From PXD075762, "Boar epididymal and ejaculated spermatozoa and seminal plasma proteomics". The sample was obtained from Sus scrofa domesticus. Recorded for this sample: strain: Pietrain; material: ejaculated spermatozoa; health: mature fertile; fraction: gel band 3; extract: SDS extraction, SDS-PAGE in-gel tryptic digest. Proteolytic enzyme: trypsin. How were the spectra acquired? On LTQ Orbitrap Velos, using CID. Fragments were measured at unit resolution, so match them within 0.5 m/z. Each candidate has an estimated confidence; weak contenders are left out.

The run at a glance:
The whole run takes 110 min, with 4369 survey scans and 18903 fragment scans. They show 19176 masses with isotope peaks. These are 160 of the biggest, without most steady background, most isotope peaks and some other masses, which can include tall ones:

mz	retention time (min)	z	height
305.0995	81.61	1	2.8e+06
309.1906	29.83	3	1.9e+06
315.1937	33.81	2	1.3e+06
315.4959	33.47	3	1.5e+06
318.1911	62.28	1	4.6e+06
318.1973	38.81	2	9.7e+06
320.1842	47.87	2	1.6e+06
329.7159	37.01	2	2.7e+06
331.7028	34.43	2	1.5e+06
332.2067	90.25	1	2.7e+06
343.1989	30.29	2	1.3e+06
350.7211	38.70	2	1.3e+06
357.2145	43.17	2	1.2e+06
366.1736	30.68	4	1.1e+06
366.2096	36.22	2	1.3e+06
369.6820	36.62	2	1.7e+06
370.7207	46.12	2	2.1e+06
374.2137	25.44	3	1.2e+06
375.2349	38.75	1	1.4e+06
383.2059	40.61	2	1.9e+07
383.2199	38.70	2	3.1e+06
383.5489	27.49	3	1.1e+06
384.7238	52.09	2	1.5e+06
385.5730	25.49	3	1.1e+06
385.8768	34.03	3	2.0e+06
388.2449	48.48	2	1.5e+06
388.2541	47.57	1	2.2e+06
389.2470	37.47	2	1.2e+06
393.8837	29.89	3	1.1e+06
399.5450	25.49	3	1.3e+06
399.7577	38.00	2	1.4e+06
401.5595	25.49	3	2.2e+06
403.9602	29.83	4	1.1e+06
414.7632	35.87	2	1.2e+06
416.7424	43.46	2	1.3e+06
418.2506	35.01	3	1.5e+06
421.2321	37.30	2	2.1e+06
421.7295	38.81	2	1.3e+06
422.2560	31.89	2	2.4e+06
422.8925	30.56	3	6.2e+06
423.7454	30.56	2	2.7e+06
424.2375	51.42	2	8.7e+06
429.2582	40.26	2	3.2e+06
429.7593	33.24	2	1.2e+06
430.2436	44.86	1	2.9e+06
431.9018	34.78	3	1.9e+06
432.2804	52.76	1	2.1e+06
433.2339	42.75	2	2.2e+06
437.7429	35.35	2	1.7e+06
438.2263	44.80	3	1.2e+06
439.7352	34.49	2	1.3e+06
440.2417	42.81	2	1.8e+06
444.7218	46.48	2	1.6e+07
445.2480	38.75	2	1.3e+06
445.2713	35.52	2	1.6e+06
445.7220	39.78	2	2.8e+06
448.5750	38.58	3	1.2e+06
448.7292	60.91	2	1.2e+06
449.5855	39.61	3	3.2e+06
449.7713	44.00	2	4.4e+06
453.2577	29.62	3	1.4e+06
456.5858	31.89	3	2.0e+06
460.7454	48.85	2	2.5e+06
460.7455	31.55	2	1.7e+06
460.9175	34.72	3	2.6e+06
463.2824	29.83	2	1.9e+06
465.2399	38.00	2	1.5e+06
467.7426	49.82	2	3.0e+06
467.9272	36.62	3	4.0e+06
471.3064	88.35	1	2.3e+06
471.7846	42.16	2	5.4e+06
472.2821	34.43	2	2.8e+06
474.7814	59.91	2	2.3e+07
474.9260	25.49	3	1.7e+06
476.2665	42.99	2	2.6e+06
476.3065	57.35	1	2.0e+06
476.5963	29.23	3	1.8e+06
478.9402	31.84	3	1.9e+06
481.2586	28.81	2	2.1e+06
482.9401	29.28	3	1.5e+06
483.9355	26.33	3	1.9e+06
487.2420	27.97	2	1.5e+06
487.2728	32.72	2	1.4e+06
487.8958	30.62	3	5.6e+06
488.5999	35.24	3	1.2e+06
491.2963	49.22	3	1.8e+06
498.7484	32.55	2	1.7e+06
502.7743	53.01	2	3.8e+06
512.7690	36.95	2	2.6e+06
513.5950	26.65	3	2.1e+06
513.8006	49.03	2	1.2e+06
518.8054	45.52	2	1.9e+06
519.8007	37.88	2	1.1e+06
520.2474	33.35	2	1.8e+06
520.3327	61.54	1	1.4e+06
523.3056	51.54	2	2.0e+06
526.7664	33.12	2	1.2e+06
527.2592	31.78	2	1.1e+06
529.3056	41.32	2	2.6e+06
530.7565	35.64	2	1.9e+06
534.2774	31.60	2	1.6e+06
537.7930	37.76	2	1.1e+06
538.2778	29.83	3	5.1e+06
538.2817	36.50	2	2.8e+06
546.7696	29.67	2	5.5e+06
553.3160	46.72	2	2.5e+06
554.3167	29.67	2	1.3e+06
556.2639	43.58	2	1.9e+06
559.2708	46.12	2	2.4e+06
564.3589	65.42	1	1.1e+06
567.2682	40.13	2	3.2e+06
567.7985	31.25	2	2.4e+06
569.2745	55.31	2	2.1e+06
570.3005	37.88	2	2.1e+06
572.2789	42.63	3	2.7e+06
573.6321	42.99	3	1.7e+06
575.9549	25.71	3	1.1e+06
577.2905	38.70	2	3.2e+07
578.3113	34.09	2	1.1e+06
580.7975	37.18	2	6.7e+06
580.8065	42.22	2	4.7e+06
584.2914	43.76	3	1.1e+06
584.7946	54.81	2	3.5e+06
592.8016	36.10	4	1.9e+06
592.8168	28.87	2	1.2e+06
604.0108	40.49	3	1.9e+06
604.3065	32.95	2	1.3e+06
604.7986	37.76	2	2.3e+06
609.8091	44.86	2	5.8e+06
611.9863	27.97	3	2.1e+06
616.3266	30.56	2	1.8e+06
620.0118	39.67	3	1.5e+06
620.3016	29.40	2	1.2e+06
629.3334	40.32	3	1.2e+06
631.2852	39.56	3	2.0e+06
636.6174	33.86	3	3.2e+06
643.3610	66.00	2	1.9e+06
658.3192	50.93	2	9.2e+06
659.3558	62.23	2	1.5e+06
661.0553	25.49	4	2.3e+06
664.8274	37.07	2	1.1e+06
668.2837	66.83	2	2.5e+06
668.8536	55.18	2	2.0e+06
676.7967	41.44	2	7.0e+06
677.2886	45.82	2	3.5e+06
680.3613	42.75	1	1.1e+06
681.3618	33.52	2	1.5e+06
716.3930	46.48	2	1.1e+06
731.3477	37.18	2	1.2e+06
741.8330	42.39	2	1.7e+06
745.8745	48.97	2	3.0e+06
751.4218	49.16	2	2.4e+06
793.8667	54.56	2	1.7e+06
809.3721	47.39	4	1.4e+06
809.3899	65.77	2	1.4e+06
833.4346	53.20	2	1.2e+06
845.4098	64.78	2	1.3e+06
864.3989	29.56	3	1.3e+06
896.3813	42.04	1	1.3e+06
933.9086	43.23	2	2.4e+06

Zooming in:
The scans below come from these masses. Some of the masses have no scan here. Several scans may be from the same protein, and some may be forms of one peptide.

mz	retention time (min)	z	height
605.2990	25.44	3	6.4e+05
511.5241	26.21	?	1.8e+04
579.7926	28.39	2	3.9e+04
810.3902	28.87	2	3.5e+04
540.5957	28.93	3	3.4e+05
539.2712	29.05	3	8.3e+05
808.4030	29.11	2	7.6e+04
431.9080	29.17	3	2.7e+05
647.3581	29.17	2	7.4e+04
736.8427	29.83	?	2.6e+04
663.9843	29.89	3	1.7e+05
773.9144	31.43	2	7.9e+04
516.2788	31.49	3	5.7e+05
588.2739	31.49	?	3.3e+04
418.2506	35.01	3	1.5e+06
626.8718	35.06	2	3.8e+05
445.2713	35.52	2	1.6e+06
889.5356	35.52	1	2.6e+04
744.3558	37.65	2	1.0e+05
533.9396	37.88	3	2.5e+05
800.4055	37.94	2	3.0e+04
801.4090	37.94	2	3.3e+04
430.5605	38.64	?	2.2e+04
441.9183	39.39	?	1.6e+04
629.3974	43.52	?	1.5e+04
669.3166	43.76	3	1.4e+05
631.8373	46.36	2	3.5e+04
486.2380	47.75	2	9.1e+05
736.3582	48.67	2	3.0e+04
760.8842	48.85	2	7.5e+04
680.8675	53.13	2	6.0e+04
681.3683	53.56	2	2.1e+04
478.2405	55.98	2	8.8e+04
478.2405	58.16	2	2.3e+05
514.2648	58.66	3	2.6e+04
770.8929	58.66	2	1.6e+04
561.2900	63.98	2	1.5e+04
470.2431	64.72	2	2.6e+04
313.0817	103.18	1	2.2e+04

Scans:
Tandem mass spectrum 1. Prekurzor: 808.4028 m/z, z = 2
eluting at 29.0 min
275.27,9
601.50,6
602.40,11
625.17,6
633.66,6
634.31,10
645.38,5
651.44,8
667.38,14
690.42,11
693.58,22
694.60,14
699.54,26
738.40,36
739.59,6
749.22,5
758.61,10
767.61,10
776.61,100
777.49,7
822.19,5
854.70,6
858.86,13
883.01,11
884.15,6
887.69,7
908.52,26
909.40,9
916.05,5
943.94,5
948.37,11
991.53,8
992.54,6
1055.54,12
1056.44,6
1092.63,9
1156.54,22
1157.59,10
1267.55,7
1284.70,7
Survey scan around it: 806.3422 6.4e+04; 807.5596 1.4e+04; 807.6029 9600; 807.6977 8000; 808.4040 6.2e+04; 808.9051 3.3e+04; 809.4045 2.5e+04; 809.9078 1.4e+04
Sequence: AFIQTM(ox)GISSSSDKK
Probability correct: 99%
Fragment annotation: 275.27 = y2; 634.31 = y6-NH3; 651.44 = y6; 690.42 = b6-H2O; 699.54 = y13²⁺; 738.40 = y7; 739.59 = y7 isotope; 908.52 = y9; 909.40 = y9 isotope; 1055.54 = y10; 1056.44 = y10 isotope; 1156.54 = y11; 1157.59 = y11 isotope; 1267.55 = y12-NH3; 1284.70 = y12

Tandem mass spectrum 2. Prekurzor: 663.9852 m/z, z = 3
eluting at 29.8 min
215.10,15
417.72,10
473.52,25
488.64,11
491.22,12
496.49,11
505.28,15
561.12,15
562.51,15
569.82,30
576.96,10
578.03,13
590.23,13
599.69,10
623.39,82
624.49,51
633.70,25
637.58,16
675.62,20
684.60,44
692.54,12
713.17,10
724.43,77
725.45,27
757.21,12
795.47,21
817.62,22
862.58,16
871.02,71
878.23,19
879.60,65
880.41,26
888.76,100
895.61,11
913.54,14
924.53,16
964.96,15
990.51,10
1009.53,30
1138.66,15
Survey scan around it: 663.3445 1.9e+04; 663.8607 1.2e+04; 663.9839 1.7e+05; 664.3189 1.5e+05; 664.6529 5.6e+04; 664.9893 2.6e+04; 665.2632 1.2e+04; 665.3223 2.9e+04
Sequence: TIYKADTSEEQTGNSFAK
Probability correct: 99%
Fragment annotation: 215.10 = b2; 491.22 = y9²⁺; 496.49 = b9-H2O²⁺; 505.28 = b9²⁺; 569.82 = b10²⁺; 599.69 = y11²⁺; 623.39 = y6; 633.70 = b11²⁺; 684.60 = b12²⁺; 692.54 = b6; 713.17 = b13²⁺; 724.43 = y7; 725.45 = y7 isotope; 862.58 = b8-H2O; 878.23 = b16-H2O²⁺; 879.60 = y16-H2O²⁺; 888.76 = y16²⁺; 913.54 = b17-H2O²⁺; 1009.53 = b9; 1138.66 = b10

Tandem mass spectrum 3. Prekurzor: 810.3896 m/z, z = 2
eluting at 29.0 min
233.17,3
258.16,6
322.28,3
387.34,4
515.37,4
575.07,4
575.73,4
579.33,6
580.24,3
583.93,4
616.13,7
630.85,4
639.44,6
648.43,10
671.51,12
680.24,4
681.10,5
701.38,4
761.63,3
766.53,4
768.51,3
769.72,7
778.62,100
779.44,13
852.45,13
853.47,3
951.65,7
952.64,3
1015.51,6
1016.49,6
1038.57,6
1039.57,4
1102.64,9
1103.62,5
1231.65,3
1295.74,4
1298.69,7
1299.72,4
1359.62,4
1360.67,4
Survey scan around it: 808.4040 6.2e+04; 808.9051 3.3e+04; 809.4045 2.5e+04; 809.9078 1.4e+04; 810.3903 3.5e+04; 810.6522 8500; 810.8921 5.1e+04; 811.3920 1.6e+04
Sequence: FIEQSYSSVKEM(ox)R
Probability correct: 99%
Fragment annotation: 233.17 = a2; 322.28 = y2; 579.33 = y4; 671.51 = y11-H2O²⁺; 768.51 = b6; 852.45 = y7; 853.47 = y7 isotope; 1015.51 = y8; 1102.64 = y9; 1103.62 = y9 isotope; 1298.69 = b11; 1299.72 = b11 isotope; 1359.62 = y11; 1360.67 = y11 isotope

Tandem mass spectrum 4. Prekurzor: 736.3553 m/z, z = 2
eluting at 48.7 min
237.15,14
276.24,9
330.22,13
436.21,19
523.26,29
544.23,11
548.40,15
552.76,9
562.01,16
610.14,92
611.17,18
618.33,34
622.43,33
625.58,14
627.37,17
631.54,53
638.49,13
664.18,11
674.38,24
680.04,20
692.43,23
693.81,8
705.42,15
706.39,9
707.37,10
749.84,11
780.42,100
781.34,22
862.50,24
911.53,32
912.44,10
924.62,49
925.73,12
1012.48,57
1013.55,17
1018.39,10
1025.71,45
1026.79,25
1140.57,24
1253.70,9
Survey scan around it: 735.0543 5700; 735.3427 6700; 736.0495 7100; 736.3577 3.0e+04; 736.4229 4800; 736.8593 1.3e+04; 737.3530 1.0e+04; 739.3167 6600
Relative to scan 1, this peptide measures about 144.09 Da lighter. Moved by the same mass, divided by the ion's charge: that scan's y10 to 911.53 (y9 here), y11 to 1012.48 (y10 here), y12 to 1140.57 (y11 here), y13²⁺ to 627.37 (y12²⁺ here).
Sequence: AFIQTMGISSSSDK
Probability correct: 99%
Fragment annotation: 436.21 = y4; 523.26 = y5; 544.23 = b5-NH3; 610.14 = y6; 611.17 = y6 isotope; 618.33 = y12-H2O²⁺; 627.37 = y12²⁺; 674.38 = b6-H2O; 692.43 = b6; 705.42 = y7-H2O; 780.42 = y8; 781.34 = y8 isotope; 862.50 = b8; 911.53 = y9; 912.44 = y9 isotope; 1012.48 = y10; 1013.55 = y10 isotope; 1140.57 = y11; 1253.70 = y12

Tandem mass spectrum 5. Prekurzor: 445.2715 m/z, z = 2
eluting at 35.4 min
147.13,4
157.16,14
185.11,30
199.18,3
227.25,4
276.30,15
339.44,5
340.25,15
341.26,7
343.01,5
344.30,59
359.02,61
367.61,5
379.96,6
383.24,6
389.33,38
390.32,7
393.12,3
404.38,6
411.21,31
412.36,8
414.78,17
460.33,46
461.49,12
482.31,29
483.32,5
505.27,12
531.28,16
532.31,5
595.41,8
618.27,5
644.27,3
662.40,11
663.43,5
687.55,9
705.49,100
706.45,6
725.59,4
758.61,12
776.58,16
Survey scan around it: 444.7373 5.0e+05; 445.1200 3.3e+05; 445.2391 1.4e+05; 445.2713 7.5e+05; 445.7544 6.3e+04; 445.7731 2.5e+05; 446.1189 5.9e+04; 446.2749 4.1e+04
Sequence: IASLTSGLK
Probability correct: 99%
Fragment annotation: 147.13 = y1; 157.16 = a2; 185.11 = b2; 344.30 = y7-H2O²⁺; 404.38 = y4; 505.27 = y5; 687.55 = y7-H2O; 705.49 = y7; 706.45 = y7 isotope; 725.59 = b8-H2O; 758.61 = y8-H2O; 776.58 = y8

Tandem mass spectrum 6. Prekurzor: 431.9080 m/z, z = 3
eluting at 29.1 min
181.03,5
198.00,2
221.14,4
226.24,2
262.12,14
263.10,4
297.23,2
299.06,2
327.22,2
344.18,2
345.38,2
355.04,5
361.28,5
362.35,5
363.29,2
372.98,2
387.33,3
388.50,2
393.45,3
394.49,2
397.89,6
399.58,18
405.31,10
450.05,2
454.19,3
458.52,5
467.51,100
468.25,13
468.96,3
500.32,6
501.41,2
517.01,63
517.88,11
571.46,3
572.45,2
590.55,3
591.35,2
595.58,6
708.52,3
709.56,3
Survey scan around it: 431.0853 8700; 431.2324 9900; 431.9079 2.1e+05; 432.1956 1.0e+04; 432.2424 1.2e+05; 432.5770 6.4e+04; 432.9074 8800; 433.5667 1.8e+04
Sequence: NM(ox)VPQHALVIR
Probability correct: 99%
Fragment annotation: 262.12 = b2; 344.18 = b3-NH3; 361.28 = b3; 387.33 = y3; 397.89 = b7²⁺; 454.19 = b8²⁺; 467.51 = y8²⁺; 500.32 = y4; 501.41 = y4 isotope; 517.01 = y9²⁺; 571.46 = y5; 590.55 = y10²⁺; 708.52 = y6

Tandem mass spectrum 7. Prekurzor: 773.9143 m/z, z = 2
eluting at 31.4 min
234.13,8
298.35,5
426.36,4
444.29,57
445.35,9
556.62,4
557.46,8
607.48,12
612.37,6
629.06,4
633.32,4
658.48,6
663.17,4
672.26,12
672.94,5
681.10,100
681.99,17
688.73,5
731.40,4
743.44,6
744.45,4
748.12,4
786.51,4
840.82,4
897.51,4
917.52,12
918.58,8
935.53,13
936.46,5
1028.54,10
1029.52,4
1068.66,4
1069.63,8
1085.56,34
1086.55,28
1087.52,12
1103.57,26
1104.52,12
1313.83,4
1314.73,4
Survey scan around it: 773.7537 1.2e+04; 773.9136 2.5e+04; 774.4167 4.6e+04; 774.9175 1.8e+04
Sequence: ADFKGNQQTLPISK
Probability correct: 99%
Fragment annotation: 234.13 = y2; 426.36 = y4-H2O; 444.29 = y4; 445.35 = y4 isotope; 557.46 = y5; 607.48 = y11²⁺; 633.32 = b6; 658.48 = y6; 681.10 = y12²⁺; 743.44 = b7-H2O; 786.51 = y7; 897.51 = y8-NH3; 1028.54 = y9; 1029.52 = y9 isotope; 1068.66 = y10-NH3; 1085.56 = y10; 1103.57 = b10; 1104.52 = b10 isotope; 1313.83 = b12; 1314.73 = b12 isotope

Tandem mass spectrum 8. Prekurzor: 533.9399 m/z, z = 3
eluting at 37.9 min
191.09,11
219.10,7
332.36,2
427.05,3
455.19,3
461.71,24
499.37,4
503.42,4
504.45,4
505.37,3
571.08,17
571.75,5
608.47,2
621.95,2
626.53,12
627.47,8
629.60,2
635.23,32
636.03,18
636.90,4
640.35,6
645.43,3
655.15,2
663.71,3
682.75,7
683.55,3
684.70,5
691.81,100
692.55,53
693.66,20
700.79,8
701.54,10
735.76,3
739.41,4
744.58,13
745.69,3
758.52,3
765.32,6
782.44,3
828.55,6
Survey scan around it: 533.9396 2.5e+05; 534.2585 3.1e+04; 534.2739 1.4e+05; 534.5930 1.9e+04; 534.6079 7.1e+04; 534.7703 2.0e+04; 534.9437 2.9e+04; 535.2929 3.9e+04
Sequence: AFIQTMGISSSSDKK
Probability correct: 90%
Fragment annotation: 191.09 = a2; 219.10 = b2; 332.36 = b3; 461.71 = y13³⁺; 571.08 = y11²⁺; 635.23 = y12²⁺; 691.81 = y13²⁺; 692.55 = b6; 693.66 = b6 isotope

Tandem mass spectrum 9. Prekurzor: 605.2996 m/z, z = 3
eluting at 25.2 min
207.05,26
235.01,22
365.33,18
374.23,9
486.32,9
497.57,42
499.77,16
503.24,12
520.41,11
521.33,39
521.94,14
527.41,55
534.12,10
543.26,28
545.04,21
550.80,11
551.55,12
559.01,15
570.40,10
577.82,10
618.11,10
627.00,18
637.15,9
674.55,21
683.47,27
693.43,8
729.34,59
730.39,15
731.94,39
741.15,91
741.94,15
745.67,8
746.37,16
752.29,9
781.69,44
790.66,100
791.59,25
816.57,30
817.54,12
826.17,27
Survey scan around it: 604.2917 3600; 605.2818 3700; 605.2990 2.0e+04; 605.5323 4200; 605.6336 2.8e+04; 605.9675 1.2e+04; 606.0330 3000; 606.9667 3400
Sequence: YAVDLNKGHSPEEAQR
Probability correct: 99%
Fragment annotation: 207.05 = a2; 235.01 = b2; 365.33 = y6²⁺; 374.23 = y3; 486.32 = y4-NH3; 499.77 = b9²⁺; 503.24 = y4; 527.41 = y14³⁺; 543.26 = b10²⁺; 627.00 = y11²⁺; 683.47 = y12²⁺; 729.34 = y6; 730.39 = y6 isotope; 741.15 = y13²⁺; 790.66 = y14²⁺; 816.57 = y7; 817.54 = y7 isotope; 826.17 = y15²⁺

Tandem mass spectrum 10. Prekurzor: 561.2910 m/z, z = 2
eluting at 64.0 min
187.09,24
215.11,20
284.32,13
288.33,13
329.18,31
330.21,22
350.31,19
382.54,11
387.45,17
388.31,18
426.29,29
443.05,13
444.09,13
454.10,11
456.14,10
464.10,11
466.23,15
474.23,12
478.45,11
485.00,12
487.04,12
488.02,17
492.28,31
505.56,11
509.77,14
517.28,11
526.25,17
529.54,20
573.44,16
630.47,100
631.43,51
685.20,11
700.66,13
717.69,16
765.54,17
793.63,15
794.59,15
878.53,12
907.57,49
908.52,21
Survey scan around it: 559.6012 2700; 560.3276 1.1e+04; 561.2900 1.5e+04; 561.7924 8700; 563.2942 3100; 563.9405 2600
Sequence: DVNYGWVIR
Probability correct: 99%
Fragment annotation: 215.11 = b2; 288.33 = y2; 329.18 = b3; 387.45 = y3; 474.23 = b4-H2O; 492.28 = b4; 573.44 = y4; 630.47 = y5; 631.43 = y5 isotope; 793.63 = y6; 907.57 = y7; 908.52 = y7 isotope

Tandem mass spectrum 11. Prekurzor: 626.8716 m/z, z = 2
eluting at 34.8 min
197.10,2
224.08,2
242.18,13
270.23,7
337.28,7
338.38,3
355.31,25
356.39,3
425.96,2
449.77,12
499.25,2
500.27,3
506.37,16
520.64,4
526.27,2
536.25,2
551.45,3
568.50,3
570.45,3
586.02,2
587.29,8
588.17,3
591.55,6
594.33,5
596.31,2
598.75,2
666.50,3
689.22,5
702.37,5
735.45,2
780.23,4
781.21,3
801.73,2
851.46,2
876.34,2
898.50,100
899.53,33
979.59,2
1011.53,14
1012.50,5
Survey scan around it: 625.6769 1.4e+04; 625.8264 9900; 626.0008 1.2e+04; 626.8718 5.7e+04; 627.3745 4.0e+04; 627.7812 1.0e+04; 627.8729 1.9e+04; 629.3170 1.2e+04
Sequence: LKIPVDQVNAR
Probability correct: 99%
Fragment annotation: 224.08 = b2-H2O; 242.18 = b2; 337.28 = b3-H2O; 355.31 = b3; 356.39 = b3 isotope; 449.77 = y8²⁺; 506.37 = y9²⁺; 551.45 = b5; 587.29 = y5; 588.17 = y5 isotope; 666.50 = b6; 702.37 = y6; 898.50 = y8; 899.53 = y8 isotope; 1011.53 = y9; 1012.50 = y9 isotope

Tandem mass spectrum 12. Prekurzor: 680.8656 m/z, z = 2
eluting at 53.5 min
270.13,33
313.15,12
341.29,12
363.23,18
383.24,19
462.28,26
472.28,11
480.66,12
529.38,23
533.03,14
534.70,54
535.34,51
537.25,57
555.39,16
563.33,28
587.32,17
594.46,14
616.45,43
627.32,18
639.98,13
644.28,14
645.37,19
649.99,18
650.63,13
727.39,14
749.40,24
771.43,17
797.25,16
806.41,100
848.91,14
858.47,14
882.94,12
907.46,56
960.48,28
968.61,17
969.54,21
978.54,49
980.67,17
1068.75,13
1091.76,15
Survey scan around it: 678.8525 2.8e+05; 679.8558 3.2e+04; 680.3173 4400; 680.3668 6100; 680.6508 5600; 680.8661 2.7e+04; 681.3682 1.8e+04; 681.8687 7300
Sequence: GLVIATGDATVMGR
Probability correct: 99%
Fragment annotation: 270.13 = b3; 363.23 = y3; 383.24 = b4; 462.28 = y4; 537.25 = b6-H2O or y11-H2O²⁺; 555.39 = b6; 563.33 = y5; 594.46 = b7-H2O; 727.39 = b8; 749.40 = y7; 806.41 = y8; 907.46 = y9; 960.48 = y10-H2O; 978.54 = y10

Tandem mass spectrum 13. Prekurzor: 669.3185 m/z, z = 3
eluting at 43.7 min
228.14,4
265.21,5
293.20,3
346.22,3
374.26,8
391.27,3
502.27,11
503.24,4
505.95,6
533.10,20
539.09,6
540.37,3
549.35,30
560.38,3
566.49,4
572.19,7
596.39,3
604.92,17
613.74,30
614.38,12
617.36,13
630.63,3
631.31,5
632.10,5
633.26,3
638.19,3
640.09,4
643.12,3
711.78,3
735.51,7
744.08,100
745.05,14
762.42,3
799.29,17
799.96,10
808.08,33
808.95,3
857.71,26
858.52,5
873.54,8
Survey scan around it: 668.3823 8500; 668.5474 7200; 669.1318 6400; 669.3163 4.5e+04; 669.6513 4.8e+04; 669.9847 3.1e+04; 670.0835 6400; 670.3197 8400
Sequence: EYVQFLESHQQNVNDR
Probability correct: 99%
Fragment annotation: 265.21 = a2; 293.20 = b2; 374.26 = b3-H2O; 502.27 = b4-H2O; 505.95 = y8²⁺; 533.10 = y13-H2O³⁺; 549.35 = y9²⁺; 604.92 = y10-H2O²⁺; 613.74 = y10²⁺; 617.36 = y5; 631.31 = b10²⁺; 744.08 = y12²⁺; 762.42 = b6-H2O; 799.29 = y13-H2O²⁺ or y13-NH3²⁺; 808.08 = y13²⁺; 857.71 = y14²⁺; 873.54 = y7

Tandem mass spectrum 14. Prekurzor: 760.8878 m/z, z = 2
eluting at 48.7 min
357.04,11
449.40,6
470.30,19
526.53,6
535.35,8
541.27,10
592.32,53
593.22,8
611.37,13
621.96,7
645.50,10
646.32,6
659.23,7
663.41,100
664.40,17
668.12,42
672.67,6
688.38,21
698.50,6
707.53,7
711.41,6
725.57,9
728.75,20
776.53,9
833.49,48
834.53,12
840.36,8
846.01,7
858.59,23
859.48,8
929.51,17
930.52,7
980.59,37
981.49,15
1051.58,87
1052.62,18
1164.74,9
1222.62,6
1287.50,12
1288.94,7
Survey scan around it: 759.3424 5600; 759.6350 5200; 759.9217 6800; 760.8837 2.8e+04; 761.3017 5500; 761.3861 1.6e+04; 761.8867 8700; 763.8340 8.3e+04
Sequence: ADIGIAM(ox)GIAGSDVSK
Probability correct: 99%
Fragment annotation: 470.30 = b5; 526.53 = y11²⁺; 535.35 = y5; 541.27 = b6; 592.32 = y6; 593.22 = y6 isotope; 611.37 = y13²⁺; 663.41 = y7; 664.40 = y7 isotope; 668.12 = y14²⁺; 688.38 = b7; 725.57 = y15²⁺; 776.53 = y8; 833.49 = y9; 834.53 = y9 isotope; 840.36 = b9-H2O; 858.59 = b9; 859.48 = b9 isotope; 929.51 = b10; 930.52 = b10 isotope; 980.59 = y10; 981.49 = y10 isotope; 1051.58 = y11; 1052.62 = y11 isotope; 1164.74 = y12

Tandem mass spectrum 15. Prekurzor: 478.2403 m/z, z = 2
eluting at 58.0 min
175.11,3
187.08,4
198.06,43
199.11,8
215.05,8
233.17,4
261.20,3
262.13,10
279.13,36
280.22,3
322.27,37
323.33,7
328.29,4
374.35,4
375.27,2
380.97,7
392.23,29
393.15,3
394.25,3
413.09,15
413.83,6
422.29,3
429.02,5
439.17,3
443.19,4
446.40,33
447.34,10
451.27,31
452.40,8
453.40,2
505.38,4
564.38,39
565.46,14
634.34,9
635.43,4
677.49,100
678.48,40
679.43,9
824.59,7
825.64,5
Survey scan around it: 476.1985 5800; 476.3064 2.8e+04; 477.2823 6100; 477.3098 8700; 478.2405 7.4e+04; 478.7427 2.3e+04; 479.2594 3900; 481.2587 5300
Sequence: MM(ox)LLEFR
Probability correct: 95%
Fragment annotation: 175.11 = y1; 261.20 = b2-H2O; 262.13 = b2-NH3; 279.13 = b2; 322.27 = y2; 374.35 = b3-H2O; 392.23 = b3; 393.15 = b3 isotope; 413.09 = y6²⁺; 451.27 = y3; 452.40 = y3 isotope; 505.38 = b4; 564.38 = y4; 565.46 = y4 isotope; 634.34 = b5; 635.43 = b5 isotope; 677.49 = y5; 678.48 = y5 isotope; 824.59 = y6

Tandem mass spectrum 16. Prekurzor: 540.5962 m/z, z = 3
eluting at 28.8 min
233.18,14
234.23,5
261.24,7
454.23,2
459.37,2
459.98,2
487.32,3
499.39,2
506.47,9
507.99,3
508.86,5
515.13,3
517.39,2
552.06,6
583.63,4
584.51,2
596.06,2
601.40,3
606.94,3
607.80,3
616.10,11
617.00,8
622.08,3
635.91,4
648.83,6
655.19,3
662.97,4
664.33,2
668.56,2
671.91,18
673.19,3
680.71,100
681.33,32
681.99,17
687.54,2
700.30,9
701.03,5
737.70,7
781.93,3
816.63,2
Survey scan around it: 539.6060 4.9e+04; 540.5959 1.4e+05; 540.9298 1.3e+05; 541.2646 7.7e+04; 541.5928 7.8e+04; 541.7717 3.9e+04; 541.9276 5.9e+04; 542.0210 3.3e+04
Sequence: FIEQSYSSVKEM(ox)R
Probability correct: 80%
Close rivals: another sequence or form [20%]
Fragment annotation: 233.18 = a2; 261.24 = b2; 616.10 = y10²⁺; 680.71 = y11²⁺

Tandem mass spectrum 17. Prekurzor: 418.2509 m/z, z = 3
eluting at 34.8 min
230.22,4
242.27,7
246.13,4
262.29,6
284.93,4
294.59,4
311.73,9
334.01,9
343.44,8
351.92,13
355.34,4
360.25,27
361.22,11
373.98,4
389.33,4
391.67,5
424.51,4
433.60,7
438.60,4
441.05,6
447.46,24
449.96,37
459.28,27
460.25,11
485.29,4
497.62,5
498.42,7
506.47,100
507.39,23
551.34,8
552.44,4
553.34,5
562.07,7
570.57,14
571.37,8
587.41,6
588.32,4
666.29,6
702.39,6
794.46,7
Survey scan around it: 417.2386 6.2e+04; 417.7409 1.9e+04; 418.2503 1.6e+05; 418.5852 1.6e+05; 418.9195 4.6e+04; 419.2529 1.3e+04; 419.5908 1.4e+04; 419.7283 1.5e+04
The same neutral mass as scan 11, at another charge and at about the same time. The peaks in common include scan 11's b2, b3, b5, b6, y5, y6, y8²⁺ and y9²⁺.
Sequence: LKIPVDQVNAR
Probability correct: 99%
Fragment annotation: 242.27 = b2; 246.13 = y2; 334.01 = b6²⁺; 351.92 = y6²⁺; 355.34 = b3; 360.25 = y3; 447.46 = b8²⁺; 449.96 = y8²⁺; 459.28 = y4; 460.25 = y4 isotope; 506.47 = y9²⁺; 551.34 = b5; 570.57 = y10²⁺; 587.41 = y5; 666.29 = b6; 702.39 = y6; 794.46 = b7

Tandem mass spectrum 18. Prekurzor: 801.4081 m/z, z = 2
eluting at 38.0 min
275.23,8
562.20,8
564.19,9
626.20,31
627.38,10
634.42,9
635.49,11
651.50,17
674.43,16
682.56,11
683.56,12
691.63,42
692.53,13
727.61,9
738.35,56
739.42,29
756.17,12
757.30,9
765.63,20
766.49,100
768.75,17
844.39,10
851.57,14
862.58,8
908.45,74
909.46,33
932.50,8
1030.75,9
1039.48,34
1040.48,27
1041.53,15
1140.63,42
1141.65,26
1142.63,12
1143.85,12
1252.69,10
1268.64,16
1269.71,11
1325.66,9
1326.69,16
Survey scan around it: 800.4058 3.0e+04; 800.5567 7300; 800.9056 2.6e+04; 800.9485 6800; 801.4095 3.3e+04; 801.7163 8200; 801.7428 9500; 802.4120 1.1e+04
Sequence: AFIQTMGISSSSDKK at M+2
Probability correct: 99%
Fragment annotation: 275.23 = y2; 564.19 = y5; 634.42 = y6-NH3; 651.50 = y6; 674.43 = b6-H2O; 682.56 = y13-H2O²⁺; 691.63 = y13²⁺; 727.61 = b14²⁺; 738.35 = y7; 739.42 = y7 isotope; 756.17 = y14-H2O²⁺; 844.39 = b8-H2O; 851.57 = y8; 862.58 = b8; 908.45 = y9; 909.46 = y9 isotope; 932.50 = b9-NH3; 1039.48 = y10; 1040.48 = y10 isotope; 1140.63 = y11; 1141.65 = y11 isotope; 1268.64 = y12; 1269.71 = y12 isotope; 1325.66 = b13

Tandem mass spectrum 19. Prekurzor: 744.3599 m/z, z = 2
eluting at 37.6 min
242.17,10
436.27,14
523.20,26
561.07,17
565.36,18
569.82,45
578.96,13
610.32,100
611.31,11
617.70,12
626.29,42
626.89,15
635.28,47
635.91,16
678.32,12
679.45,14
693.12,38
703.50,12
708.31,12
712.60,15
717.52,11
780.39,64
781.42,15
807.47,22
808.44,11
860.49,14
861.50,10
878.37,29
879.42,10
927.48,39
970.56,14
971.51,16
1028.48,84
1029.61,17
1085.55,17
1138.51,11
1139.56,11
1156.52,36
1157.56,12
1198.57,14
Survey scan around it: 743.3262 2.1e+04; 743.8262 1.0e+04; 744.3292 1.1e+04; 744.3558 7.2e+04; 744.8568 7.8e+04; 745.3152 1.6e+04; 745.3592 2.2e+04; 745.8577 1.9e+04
Relative to scan 4, the neutral mass is about 16.01 Da heavier. Recurring here: scan 4's y4, y5, y6 and y8. Moved by the same mass: that scan's b6 to 708.31, b8 to 878.37, y9 to 927.48, y10 to 1028.48, y11 to 1156.52.
Sequence: AFIQTM(ox)GISSSSDK
Probability correct: 90%
Fragment annotation: 436.27 = y4; 523.20 = y5; 561.07 = b5; 569.82 = y11-H2O²⁺; 578.96 = y11²⁺; 610.32 = y6; 611.31 = y6 isotope; 635.28 = y12²⁺; 708.31 = b6; 780.39 = y8; 781.42 = y8 isotope; 860.49 = b8-H2O; 878.37 = b8; 879.42 = b8 isotope; 927.48 = y9; 1028.48 = y10; 1029.61 = y10 isotope; 1138.51 = y11-H2O; 1139.56 = b11; 1156.52 = y11; 1157.56 = y11 isotope; 1198.57 = a12

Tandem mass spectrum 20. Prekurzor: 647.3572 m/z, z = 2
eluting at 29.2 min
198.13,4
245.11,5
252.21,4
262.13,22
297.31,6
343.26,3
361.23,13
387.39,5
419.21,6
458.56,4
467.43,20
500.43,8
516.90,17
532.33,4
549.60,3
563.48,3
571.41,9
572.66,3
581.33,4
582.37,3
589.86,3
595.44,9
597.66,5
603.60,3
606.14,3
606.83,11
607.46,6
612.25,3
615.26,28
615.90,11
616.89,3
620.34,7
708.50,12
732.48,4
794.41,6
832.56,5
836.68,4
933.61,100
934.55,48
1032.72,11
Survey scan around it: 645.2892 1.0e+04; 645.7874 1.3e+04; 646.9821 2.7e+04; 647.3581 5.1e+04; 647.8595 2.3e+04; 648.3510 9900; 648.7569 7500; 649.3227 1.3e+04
The same neutral mass as scan 6, in a different charge state and at about the same time. Shared peaks include scan 6's b2, b3, y3, y4, y5, y6, y8²⁺ and y9²⁺.
Sequence: NM(ox)VPQHALVIR
Probability correct: 99%
Fragment annotation: 245.11 = b2-NH3; 262.13 = b2; 343.26 = b3-H2O; 361.23 = b3; 387.39 = y3; 467.43 = y8²⁺; 500.43 = y4; 516.90 = y9²⁺; 571.41 = y5; 708.50 = y6; 794.41 = b7; 836.68 = y7; 933.61 = y8; 934.55 = y8 isotope; 1032.72 = y9

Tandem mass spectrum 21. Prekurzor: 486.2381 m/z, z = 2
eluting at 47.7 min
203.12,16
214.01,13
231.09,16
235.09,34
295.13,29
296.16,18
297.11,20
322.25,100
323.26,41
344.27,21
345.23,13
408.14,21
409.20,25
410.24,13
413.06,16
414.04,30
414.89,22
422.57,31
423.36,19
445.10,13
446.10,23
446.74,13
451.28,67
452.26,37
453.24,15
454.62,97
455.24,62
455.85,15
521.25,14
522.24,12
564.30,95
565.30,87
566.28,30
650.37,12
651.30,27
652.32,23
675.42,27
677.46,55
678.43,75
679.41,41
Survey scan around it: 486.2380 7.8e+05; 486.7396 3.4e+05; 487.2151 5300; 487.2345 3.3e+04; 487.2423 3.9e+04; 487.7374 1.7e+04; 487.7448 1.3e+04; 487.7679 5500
Relative to scan 15, the neutral mass is about 16.00 Da heavier. Shared peaks include that scan's y2, y3, y4, y5 and y6²⁺. Moved by the same mass: that scan's b2 to 295.13, b3 to 408.14, b4 to 521.25, b5 to 650.37.
Sequence: M(ox)M(ox)LLEFR
Probability correct: 99%
Fragment annotation: 295.13 = b2; 322.25 = y2; 408.14 = b3; 413.06 = y6²⁺; 451.28 = y3; 521.25 = b4; 564.30 = y4; 650.37 = b5; 677.46 = y5

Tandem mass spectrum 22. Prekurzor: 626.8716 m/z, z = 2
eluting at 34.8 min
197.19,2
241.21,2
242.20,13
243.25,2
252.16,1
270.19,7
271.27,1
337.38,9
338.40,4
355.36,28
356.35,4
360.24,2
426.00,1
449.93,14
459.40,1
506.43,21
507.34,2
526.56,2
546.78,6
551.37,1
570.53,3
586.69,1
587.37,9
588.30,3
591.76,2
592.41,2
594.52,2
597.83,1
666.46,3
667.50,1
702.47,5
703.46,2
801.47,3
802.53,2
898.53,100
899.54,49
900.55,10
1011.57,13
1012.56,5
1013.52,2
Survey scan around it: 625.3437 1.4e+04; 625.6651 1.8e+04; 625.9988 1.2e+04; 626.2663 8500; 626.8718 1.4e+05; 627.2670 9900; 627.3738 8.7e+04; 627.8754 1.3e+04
The same precursor as scan 11 and at about the same time. Recurring here: that scan's b3, b6, y5, y6, y8, y8²⁺, y9 and y9²⁺.
Sequence: LKIPVDQVNAR
Probability correct: 99%
Fragment annotation: 242.20 = b2; 337.38 = b3-H2O; 355.36 = b3; 356.35 = b3 isotope; 360.24 = y3; 449.93 = y8²⁺; 506.43 = y9²⁺; 587.37 = y5; 588.30 = y5 isotope; 666.46 = b6; 667.50 = b6 isotope; 702.47 = y6; 703.46 = y6 isotope; 801.47 = y7; 802.53 = y7 isotope; 898.53 = y8; 899.54 = y8 isotope; 1011.57 = y9; 1012.56 = y9 isotope

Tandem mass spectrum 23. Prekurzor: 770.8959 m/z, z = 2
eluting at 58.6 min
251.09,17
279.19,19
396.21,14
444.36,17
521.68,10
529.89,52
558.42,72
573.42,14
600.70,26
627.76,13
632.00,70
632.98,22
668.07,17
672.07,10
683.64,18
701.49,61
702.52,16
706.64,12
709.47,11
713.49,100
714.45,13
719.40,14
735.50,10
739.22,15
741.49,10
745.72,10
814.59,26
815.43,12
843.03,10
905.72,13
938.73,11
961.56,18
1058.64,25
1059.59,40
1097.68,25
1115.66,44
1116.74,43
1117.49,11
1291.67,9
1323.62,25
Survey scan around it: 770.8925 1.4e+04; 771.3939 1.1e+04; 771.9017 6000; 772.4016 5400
Sequence: DYFGPFLTRPEAK
Probability correct: 99%
Fragment annotation: 251.09 = a2; 279.19 = b2; 444.36 = y4; 529.89 = y9²⁺; 558.42 = y10²⁺; 632.00 = y11²⁺; 701.49 = y6; 702.52 = y6 isotope; 709.47 = b6-H2O; 713.49 = y12²⁺; 814.59 = y7; 815.43 = y7 isotope; 961.56 = y8; 1058.64 = y9; 1097.68 = b9; 1115.66 = y10; 1323.62 = b11

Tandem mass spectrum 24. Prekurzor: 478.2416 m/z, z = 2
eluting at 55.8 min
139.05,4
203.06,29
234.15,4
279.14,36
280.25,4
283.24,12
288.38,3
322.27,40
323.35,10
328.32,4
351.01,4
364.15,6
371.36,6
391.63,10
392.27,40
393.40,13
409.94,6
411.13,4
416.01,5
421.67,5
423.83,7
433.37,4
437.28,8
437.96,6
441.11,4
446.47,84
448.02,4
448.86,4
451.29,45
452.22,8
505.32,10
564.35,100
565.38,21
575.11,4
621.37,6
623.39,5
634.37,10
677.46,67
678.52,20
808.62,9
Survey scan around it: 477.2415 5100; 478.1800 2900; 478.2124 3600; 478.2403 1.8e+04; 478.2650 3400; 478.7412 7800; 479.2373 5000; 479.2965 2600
Same precursor as scan 15, but 2 min earlier. A modification may sit on another residue here, which would move the fragments between the two sites. The peaks in common include that scan's b2, b3, b4, b5, y2, y3, y4 and y5.
Sequence: M(ox)MLLEFR
Probability correct: 90%
Close rivals: MM(ox)LLEFR [5%]
Positional isomers that this scan does not fully resolve.
Fragment annotation for the leading candidate: 279.14 = b2; 322.27 = y2; 364.15 = a3; 392.27 = b3; 393.40 = b3 isotope; 433.37 = y3-H2O; 451.29 = y3; 452.22 = y3 isotope; 505.32 = b4; 564.35 = y4; 565.38 = y4 isotope; 634.37 = b5; 677.46 = y5; 678.52 = y5 isotope; 808.62 = y6

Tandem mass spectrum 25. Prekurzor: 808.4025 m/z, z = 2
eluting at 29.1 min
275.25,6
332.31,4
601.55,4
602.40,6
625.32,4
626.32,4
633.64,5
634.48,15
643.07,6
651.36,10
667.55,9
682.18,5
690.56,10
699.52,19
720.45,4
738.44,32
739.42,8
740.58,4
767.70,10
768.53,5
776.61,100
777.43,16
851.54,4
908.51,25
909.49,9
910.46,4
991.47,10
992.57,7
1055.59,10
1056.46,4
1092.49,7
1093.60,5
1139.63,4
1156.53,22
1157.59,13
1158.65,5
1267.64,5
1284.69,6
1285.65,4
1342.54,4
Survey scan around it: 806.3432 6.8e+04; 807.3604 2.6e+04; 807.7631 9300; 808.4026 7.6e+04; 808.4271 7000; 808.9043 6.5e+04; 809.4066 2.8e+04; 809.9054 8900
The same precursor as scan 1 and at about the same time. The peaks in common include that scan's y2, y6, y7, y9, y10, y11, y12 and y13²⁺.
Sequence: AFIQTM(ox)GISSSSDKK
Probability correct: 99%
Fragment annotation: 275.25 = y2; 332.31 = b3; 643.07 = y12²⁺; 651.36 = y6; 690.56 = y13-H2O²⁺ or b6-H2O; 699.52 = y13²⁺; 720.45 = y7-H2O; 738.44 = y7; 739.42 = y7 isotope; 851.54 = y8; 908.51 = y9; 909.49 = y9 isotope; 1055.59 = y10; 1056.46 = y10 isotope; 1156.53 = y11; 1157.59 = y11 isotope; 1267.64 = y12-NH3; 1284.69 = y12; 1285.65 = y12 isotope

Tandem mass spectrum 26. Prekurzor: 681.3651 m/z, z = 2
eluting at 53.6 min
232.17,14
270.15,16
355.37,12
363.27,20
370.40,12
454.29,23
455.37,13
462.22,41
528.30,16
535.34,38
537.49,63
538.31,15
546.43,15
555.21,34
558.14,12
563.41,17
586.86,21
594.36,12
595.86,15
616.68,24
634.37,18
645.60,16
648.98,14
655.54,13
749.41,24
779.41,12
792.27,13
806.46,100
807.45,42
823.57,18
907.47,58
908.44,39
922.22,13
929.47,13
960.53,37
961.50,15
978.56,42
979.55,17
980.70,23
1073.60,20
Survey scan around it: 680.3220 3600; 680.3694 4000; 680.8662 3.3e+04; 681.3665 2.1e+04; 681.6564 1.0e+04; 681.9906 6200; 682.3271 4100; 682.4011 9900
Sequence: GLVIATGDATVMGR at M+1
Probability correct: 99%
Fragment annotation: 232.17 = y2; 270.15 = b3; 355.37 = a4; 363.27 = y3; 454.29 = b5; 462.22 = y4; 537.49 = y11-H2O²⁺ or b6-H2O; 546.43 = y11²⁺; 555.21 = b6; 563.41 = y5; 586.86 = y12-H2O²⁺; 594.36 = b7-H2O; 595.86 = y12²⁺; 634.37 = y6; 749.41 = y7; 806.46 = y8; 807.45 = y8 isotope; 907.47 = y9; 908.44 = y9 isotope; 978.56 = y10; 979.55 = y10 isotope; 1073.60 = y11-H2O

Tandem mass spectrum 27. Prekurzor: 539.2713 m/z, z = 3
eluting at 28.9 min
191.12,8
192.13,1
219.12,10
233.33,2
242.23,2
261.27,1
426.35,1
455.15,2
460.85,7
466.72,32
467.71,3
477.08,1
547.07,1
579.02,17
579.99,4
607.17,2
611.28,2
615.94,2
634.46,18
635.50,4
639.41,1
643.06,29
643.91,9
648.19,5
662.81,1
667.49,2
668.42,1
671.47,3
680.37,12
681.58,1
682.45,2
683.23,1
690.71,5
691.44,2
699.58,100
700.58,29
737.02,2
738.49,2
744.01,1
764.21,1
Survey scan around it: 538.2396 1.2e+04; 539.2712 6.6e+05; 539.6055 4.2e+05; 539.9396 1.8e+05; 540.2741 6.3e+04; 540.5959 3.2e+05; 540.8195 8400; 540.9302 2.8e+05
The same neutral mass as scan 25, at another charge and at about the same time. Shared peaks include scan 25's y7, y12²⁺ and y13²⁺.
Sequence: AFIQTM(ox)GISSSSDKK
Probability correct: 99%
Fragment annotation: 191.12 = a2; 219.12 = b2; 466.72 = y13³⁺; 579.02 = y11²⁺; 643.06 = y12²⁺; 671.47 = b13²⁺; 680.37 = a6; 699.58 = y13²⁺; 738.49 = y7

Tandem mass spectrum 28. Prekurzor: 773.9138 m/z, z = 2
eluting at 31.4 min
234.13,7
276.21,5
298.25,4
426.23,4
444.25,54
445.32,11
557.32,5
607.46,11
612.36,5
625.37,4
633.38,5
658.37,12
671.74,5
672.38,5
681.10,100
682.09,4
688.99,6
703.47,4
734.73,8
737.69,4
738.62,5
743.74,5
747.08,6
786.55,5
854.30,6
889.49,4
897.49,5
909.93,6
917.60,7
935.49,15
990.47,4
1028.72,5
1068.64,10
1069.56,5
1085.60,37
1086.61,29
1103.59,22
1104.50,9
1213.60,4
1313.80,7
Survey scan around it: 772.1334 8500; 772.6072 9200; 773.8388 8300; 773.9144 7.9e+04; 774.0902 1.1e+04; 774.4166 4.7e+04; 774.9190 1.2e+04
The same precursor as scan 7 and at about the same time. Recurring here: that scan's y4, y5, y6, y7, y9, y10, y11²⁺ and y12²⁺.
Sequence: ADFKGNQQTLPISK
Probability correct: 99%
Fragment annotation: 234.13 = y2; 426.23 = y4-H2O; 444.25 = y4; 445.32 = y4 isotope; 557.32 = y5; 607.46 = y11²⁺; 633.38 = b6; 658.37 = y6; 681.10 = y12²⁺; 738.62 = y13²⁺; 786.55 = y7; 889.49 = b8; 897.49 = y8-NH3; 990.47 = b9; 1028.72 = y9; 1068.64 = y10-NH3; 1069.56 = y10-NH3 isotope; 1085.60 = y10; 1086.61 = y10 isotope; 1103.59 = b10; 1104.50 = b10 isotope; 1213.60 = y11; 1313.80 = b12

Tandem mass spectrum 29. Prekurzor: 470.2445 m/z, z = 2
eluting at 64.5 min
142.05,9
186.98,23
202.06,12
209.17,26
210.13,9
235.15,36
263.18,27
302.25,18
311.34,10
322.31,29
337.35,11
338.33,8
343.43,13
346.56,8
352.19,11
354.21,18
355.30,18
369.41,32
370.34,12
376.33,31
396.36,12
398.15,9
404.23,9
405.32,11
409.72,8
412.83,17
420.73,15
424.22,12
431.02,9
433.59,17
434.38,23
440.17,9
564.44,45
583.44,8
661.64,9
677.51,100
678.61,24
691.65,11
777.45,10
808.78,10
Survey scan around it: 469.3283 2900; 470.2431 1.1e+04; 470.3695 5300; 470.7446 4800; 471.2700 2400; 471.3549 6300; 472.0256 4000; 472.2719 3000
Against scan 15, the neutral mass is about 15.99 Da lighter. Recurring here: scan 15's y2, y4 and y5. Shifted by that mass: that scan's b2 to 263.18, b3 to 376.33.
Sequence: MMLLEFR
Probability correct: 90%
Fragment annotation: 235.15 = a2; 263.18 = b2; 322.31 = y2; 376.33 = b3; 564.44 = y4; 677.51 = y5; 678.61 = y5 isotope

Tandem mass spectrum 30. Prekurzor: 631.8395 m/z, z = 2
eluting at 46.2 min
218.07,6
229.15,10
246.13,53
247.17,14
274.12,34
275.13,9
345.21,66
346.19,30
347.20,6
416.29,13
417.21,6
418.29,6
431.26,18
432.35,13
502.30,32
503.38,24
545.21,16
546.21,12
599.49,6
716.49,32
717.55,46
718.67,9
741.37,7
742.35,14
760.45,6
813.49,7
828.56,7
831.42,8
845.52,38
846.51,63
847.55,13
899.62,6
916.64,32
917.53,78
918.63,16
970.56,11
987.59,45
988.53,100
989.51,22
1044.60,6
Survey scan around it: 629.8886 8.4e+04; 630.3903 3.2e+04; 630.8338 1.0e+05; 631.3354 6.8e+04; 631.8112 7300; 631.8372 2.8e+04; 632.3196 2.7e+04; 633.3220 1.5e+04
Sequence: SQAESTNKAAKK
Probability correct: 95%
Fragment annotation: 416.29 = b4; 760.45 = y7; 828.56 = b8-H2O; 846.51 = b8; 847.55 = y8; 899.62 = b9-H2O; 917.53 = b9; 918.63 = b9 isotope; 970.56 = b10-H2O; 988.53 = b10; 989.51 = b10 isotope

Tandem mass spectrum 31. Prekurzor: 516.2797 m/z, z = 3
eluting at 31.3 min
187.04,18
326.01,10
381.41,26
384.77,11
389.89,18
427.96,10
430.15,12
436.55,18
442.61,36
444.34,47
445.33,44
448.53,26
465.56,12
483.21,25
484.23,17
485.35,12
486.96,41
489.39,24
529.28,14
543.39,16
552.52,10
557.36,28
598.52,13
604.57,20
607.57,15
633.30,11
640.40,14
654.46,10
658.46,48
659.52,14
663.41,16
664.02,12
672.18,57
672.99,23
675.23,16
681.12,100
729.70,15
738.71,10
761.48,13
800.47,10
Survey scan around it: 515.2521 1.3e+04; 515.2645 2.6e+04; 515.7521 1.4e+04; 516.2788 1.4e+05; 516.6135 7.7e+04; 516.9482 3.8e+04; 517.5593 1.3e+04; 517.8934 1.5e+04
Same neutral mass as scan 7, at another charge and at about the same time. Shared peaks include that scan's b6, y4, y5, y6, y11²⁺ and y12²⁺.
Sequence: ADFKGNQQTLPISK
Probability correct: 99%
Fragment annotation: 187.04 = b2; 381.41 = b7²⁺; 444.34 = y4; 486.96 = b9-H2O²⁺ or y13-H2O³⁺; 543.39 = y10²⁺ or b10-H2O²⁺; 552.52 = b10²⁺; 557.36 = y5; 607.57 = y11²⁺; 633.30 = b6; 640.40 = y6-H2O; 658.46 = y6; 659.52 = y6 isotope; 681.12 = y12²⁺; 738.71 = y13²⁺; 761.48 = b7

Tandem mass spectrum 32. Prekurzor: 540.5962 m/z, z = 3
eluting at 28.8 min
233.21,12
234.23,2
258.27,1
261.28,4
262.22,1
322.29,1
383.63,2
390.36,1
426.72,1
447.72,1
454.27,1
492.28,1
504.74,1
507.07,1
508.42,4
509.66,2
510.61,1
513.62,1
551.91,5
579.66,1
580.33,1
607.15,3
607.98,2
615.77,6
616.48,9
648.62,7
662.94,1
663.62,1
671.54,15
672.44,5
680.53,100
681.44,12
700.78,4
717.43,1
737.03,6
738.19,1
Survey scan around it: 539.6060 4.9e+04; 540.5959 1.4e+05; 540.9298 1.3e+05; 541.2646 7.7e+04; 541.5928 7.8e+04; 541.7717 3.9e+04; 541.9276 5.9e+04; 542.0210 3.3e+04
Sequence: FIEQSYSSVKEM(ox)R
Probability correct: 99%
Fragment annotation: 233.21 = a2; 261.28 = b2; 508.42 = y8²⁺; 551.91 = y9²⁺; 615.77 = y10²⁺; 671.54 = y11-H2O²⁺; 680.53 = y11²⁺; 737.03 = y12²⁺

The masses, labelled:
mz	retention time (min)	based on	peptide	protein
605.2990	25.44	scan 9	YAVDLNKGHSPEEAQR	Sodium/potassium-transporting ATPase subunit alpha (A0A8D1XMU8)
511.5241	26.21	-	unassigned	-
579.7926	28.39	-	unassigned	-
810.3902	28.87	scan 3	FIEQSYSSVKEM(ox)R	Sodium/potassium-transporting ATPase subunit alpha (A0A8D1XMU8)
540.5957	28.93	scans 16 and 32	FIEQSYSSVKEM(ox)R	Sodium/potassium-transporting ATPase subunit alpha (A0A8D1XMU8)
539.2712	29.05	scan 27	AFIQTM(ox)GISSSSDKK	SSD domain-containing protein (A0A8D0Z467)
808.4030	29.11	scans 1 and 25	AFIQTM(ox)GISSSSDKK	SSD domain-containing protein (A0A8D0Z467)
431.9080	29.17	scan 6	NM(ox)VPQHALVIR	Sodium/potassium-transporting ATPase subunit alpha (A0A8D1XMU8)
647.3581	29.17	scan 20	NM(ox)VPQHALVIR	Sodium/potassium-transporting ATPase subunit alpha (A0A8D1XMU8)
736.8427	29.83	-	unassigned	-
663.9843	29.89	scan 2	TIYKADTSEEQTGNSFAK	Sodium/potassium-transporting ATPase subunit alpha (A0A8D1XMU8)
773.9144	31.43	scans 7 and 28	ADFKGNQQTLPISK	Sodium/potassium-transporting ATPase subunit alpha (A0A8D1XMU8)
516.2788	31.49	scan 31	ADFKGNQQTLPISK	Sodium/potassium-transporting ATPase subunit alpha (A0A8D1XMU8)
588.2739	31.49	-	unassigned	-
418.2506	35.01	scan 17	LKIPVDQVNAR	Sodium/potassium-transporting ATPase subunit alpha (A0A8D1XMU8)
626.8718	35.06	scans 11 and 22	LKIPVDQVNAR	Sodium/potassium-transporting ATPase subunit alpha (A0A8D1XMU8)
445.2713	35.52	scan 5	IASLTSGLK	Sodium/potassium-transporting ATPase subunit alpha (A0A8D1XMU8)
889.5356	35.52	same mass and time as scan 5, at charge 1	IASLTSGLK	Sodium/potassium-transporting ATPase subunit alpha (A0A8D1XMU8)
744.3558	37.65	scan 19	AFIQTM(ox)GISSSSDK	SSD domain-containing protein (A0A8D0Z467)
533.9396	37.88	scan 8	AFIQTMGISSSSDKK	SSD domain-containing protein (A0A8D0Z467)
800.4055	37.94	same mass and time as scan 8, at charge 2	AFIQTMGISSSSDKK	SSD domain-containing protein (A0A8D0Z467)
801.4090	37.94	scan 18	AFIQTMGISSSSDKK at M+2	SSD domain-containing protein (A0A8D0Z467)
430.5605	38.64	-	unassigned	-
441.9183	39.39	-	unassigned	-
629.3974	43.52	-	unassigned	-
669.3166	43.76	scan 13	EYVQFLESHQQNVNDR	SSD domain-containing protein (A0A8D0Z467)
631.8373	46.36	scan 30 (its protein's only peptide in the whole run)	SQAESTNKAAKK	BCAP29 (rests on one peptide)
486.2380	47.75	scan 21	M(ox)M(ox)LLEFR	SSD domain-containing protein (A0A8D0Z467)
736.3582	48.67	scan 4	AFIQTMGISSSSDK	SSD domain-containing protein (A0A8D0Z467)
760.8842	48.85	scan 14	ADIGIAM(ox)GIAGSDVSK	Sodium/potassium-transporting ATPase subunit alpha (A0A8D1XMU8)
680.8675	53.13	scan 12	GLVIATGDATVMGR	Sodium/potassium-transporting ATPase subunit alpha (A0A8D1XMU8)
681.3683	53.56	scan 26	GLVIATGDATVMGR at M+1	Sodium/potassium-transporting ATPase subunit alpha (A0A8D1XMU8)
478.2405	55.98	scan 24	M(ox)MLLEFR (site uncertain)	SSD domain-containing protein (A0A8D0Z467)
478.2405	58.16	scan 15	MM(ox)LLEFR	SSD domain-containing protein (A0A8D0Z467)
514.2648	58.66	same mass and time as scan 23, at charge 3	DYFGPFLTRPEAK	SSD domain-containing protein (A0A8D0Z467)
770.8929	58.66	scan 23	DYFGPFLTRPEAK	SSD domain-containing protein (A0A8D0Z467)
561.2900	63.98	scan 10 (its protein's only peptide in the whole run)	DVNYGWVIR	MT-CYB (rests on one peptide)
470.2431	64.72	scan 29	MMLLEFR	SSD domain-containing protein (A0A8D0Z467)
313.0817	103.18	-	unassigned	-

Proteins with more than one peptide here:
- Scans 1, 4, 8, 13, 15, 18, 19, 21, 23, 24, 25, 27 and 29: 5 peptides of SSD domain-containing protein (A0A8D0Z467). These scans cover residues 563-575, 673-688 and 722-743 of its 923 residues.
- Scans 2, 3, 5, 6, 7, 9, 11, 12, 14, 17, 20, 22, 26, 28, 31 and 32: 9 peptides of Sodium/potassium-transporting ATPase subunit alpha (A0A8D1XMU8). These scans cover residues 64-79, 172-182, 265-287, 405-422, 440-453, 468-480, 655-665 and 735-750 of its 1030 residues. Scan 16 may belong here too.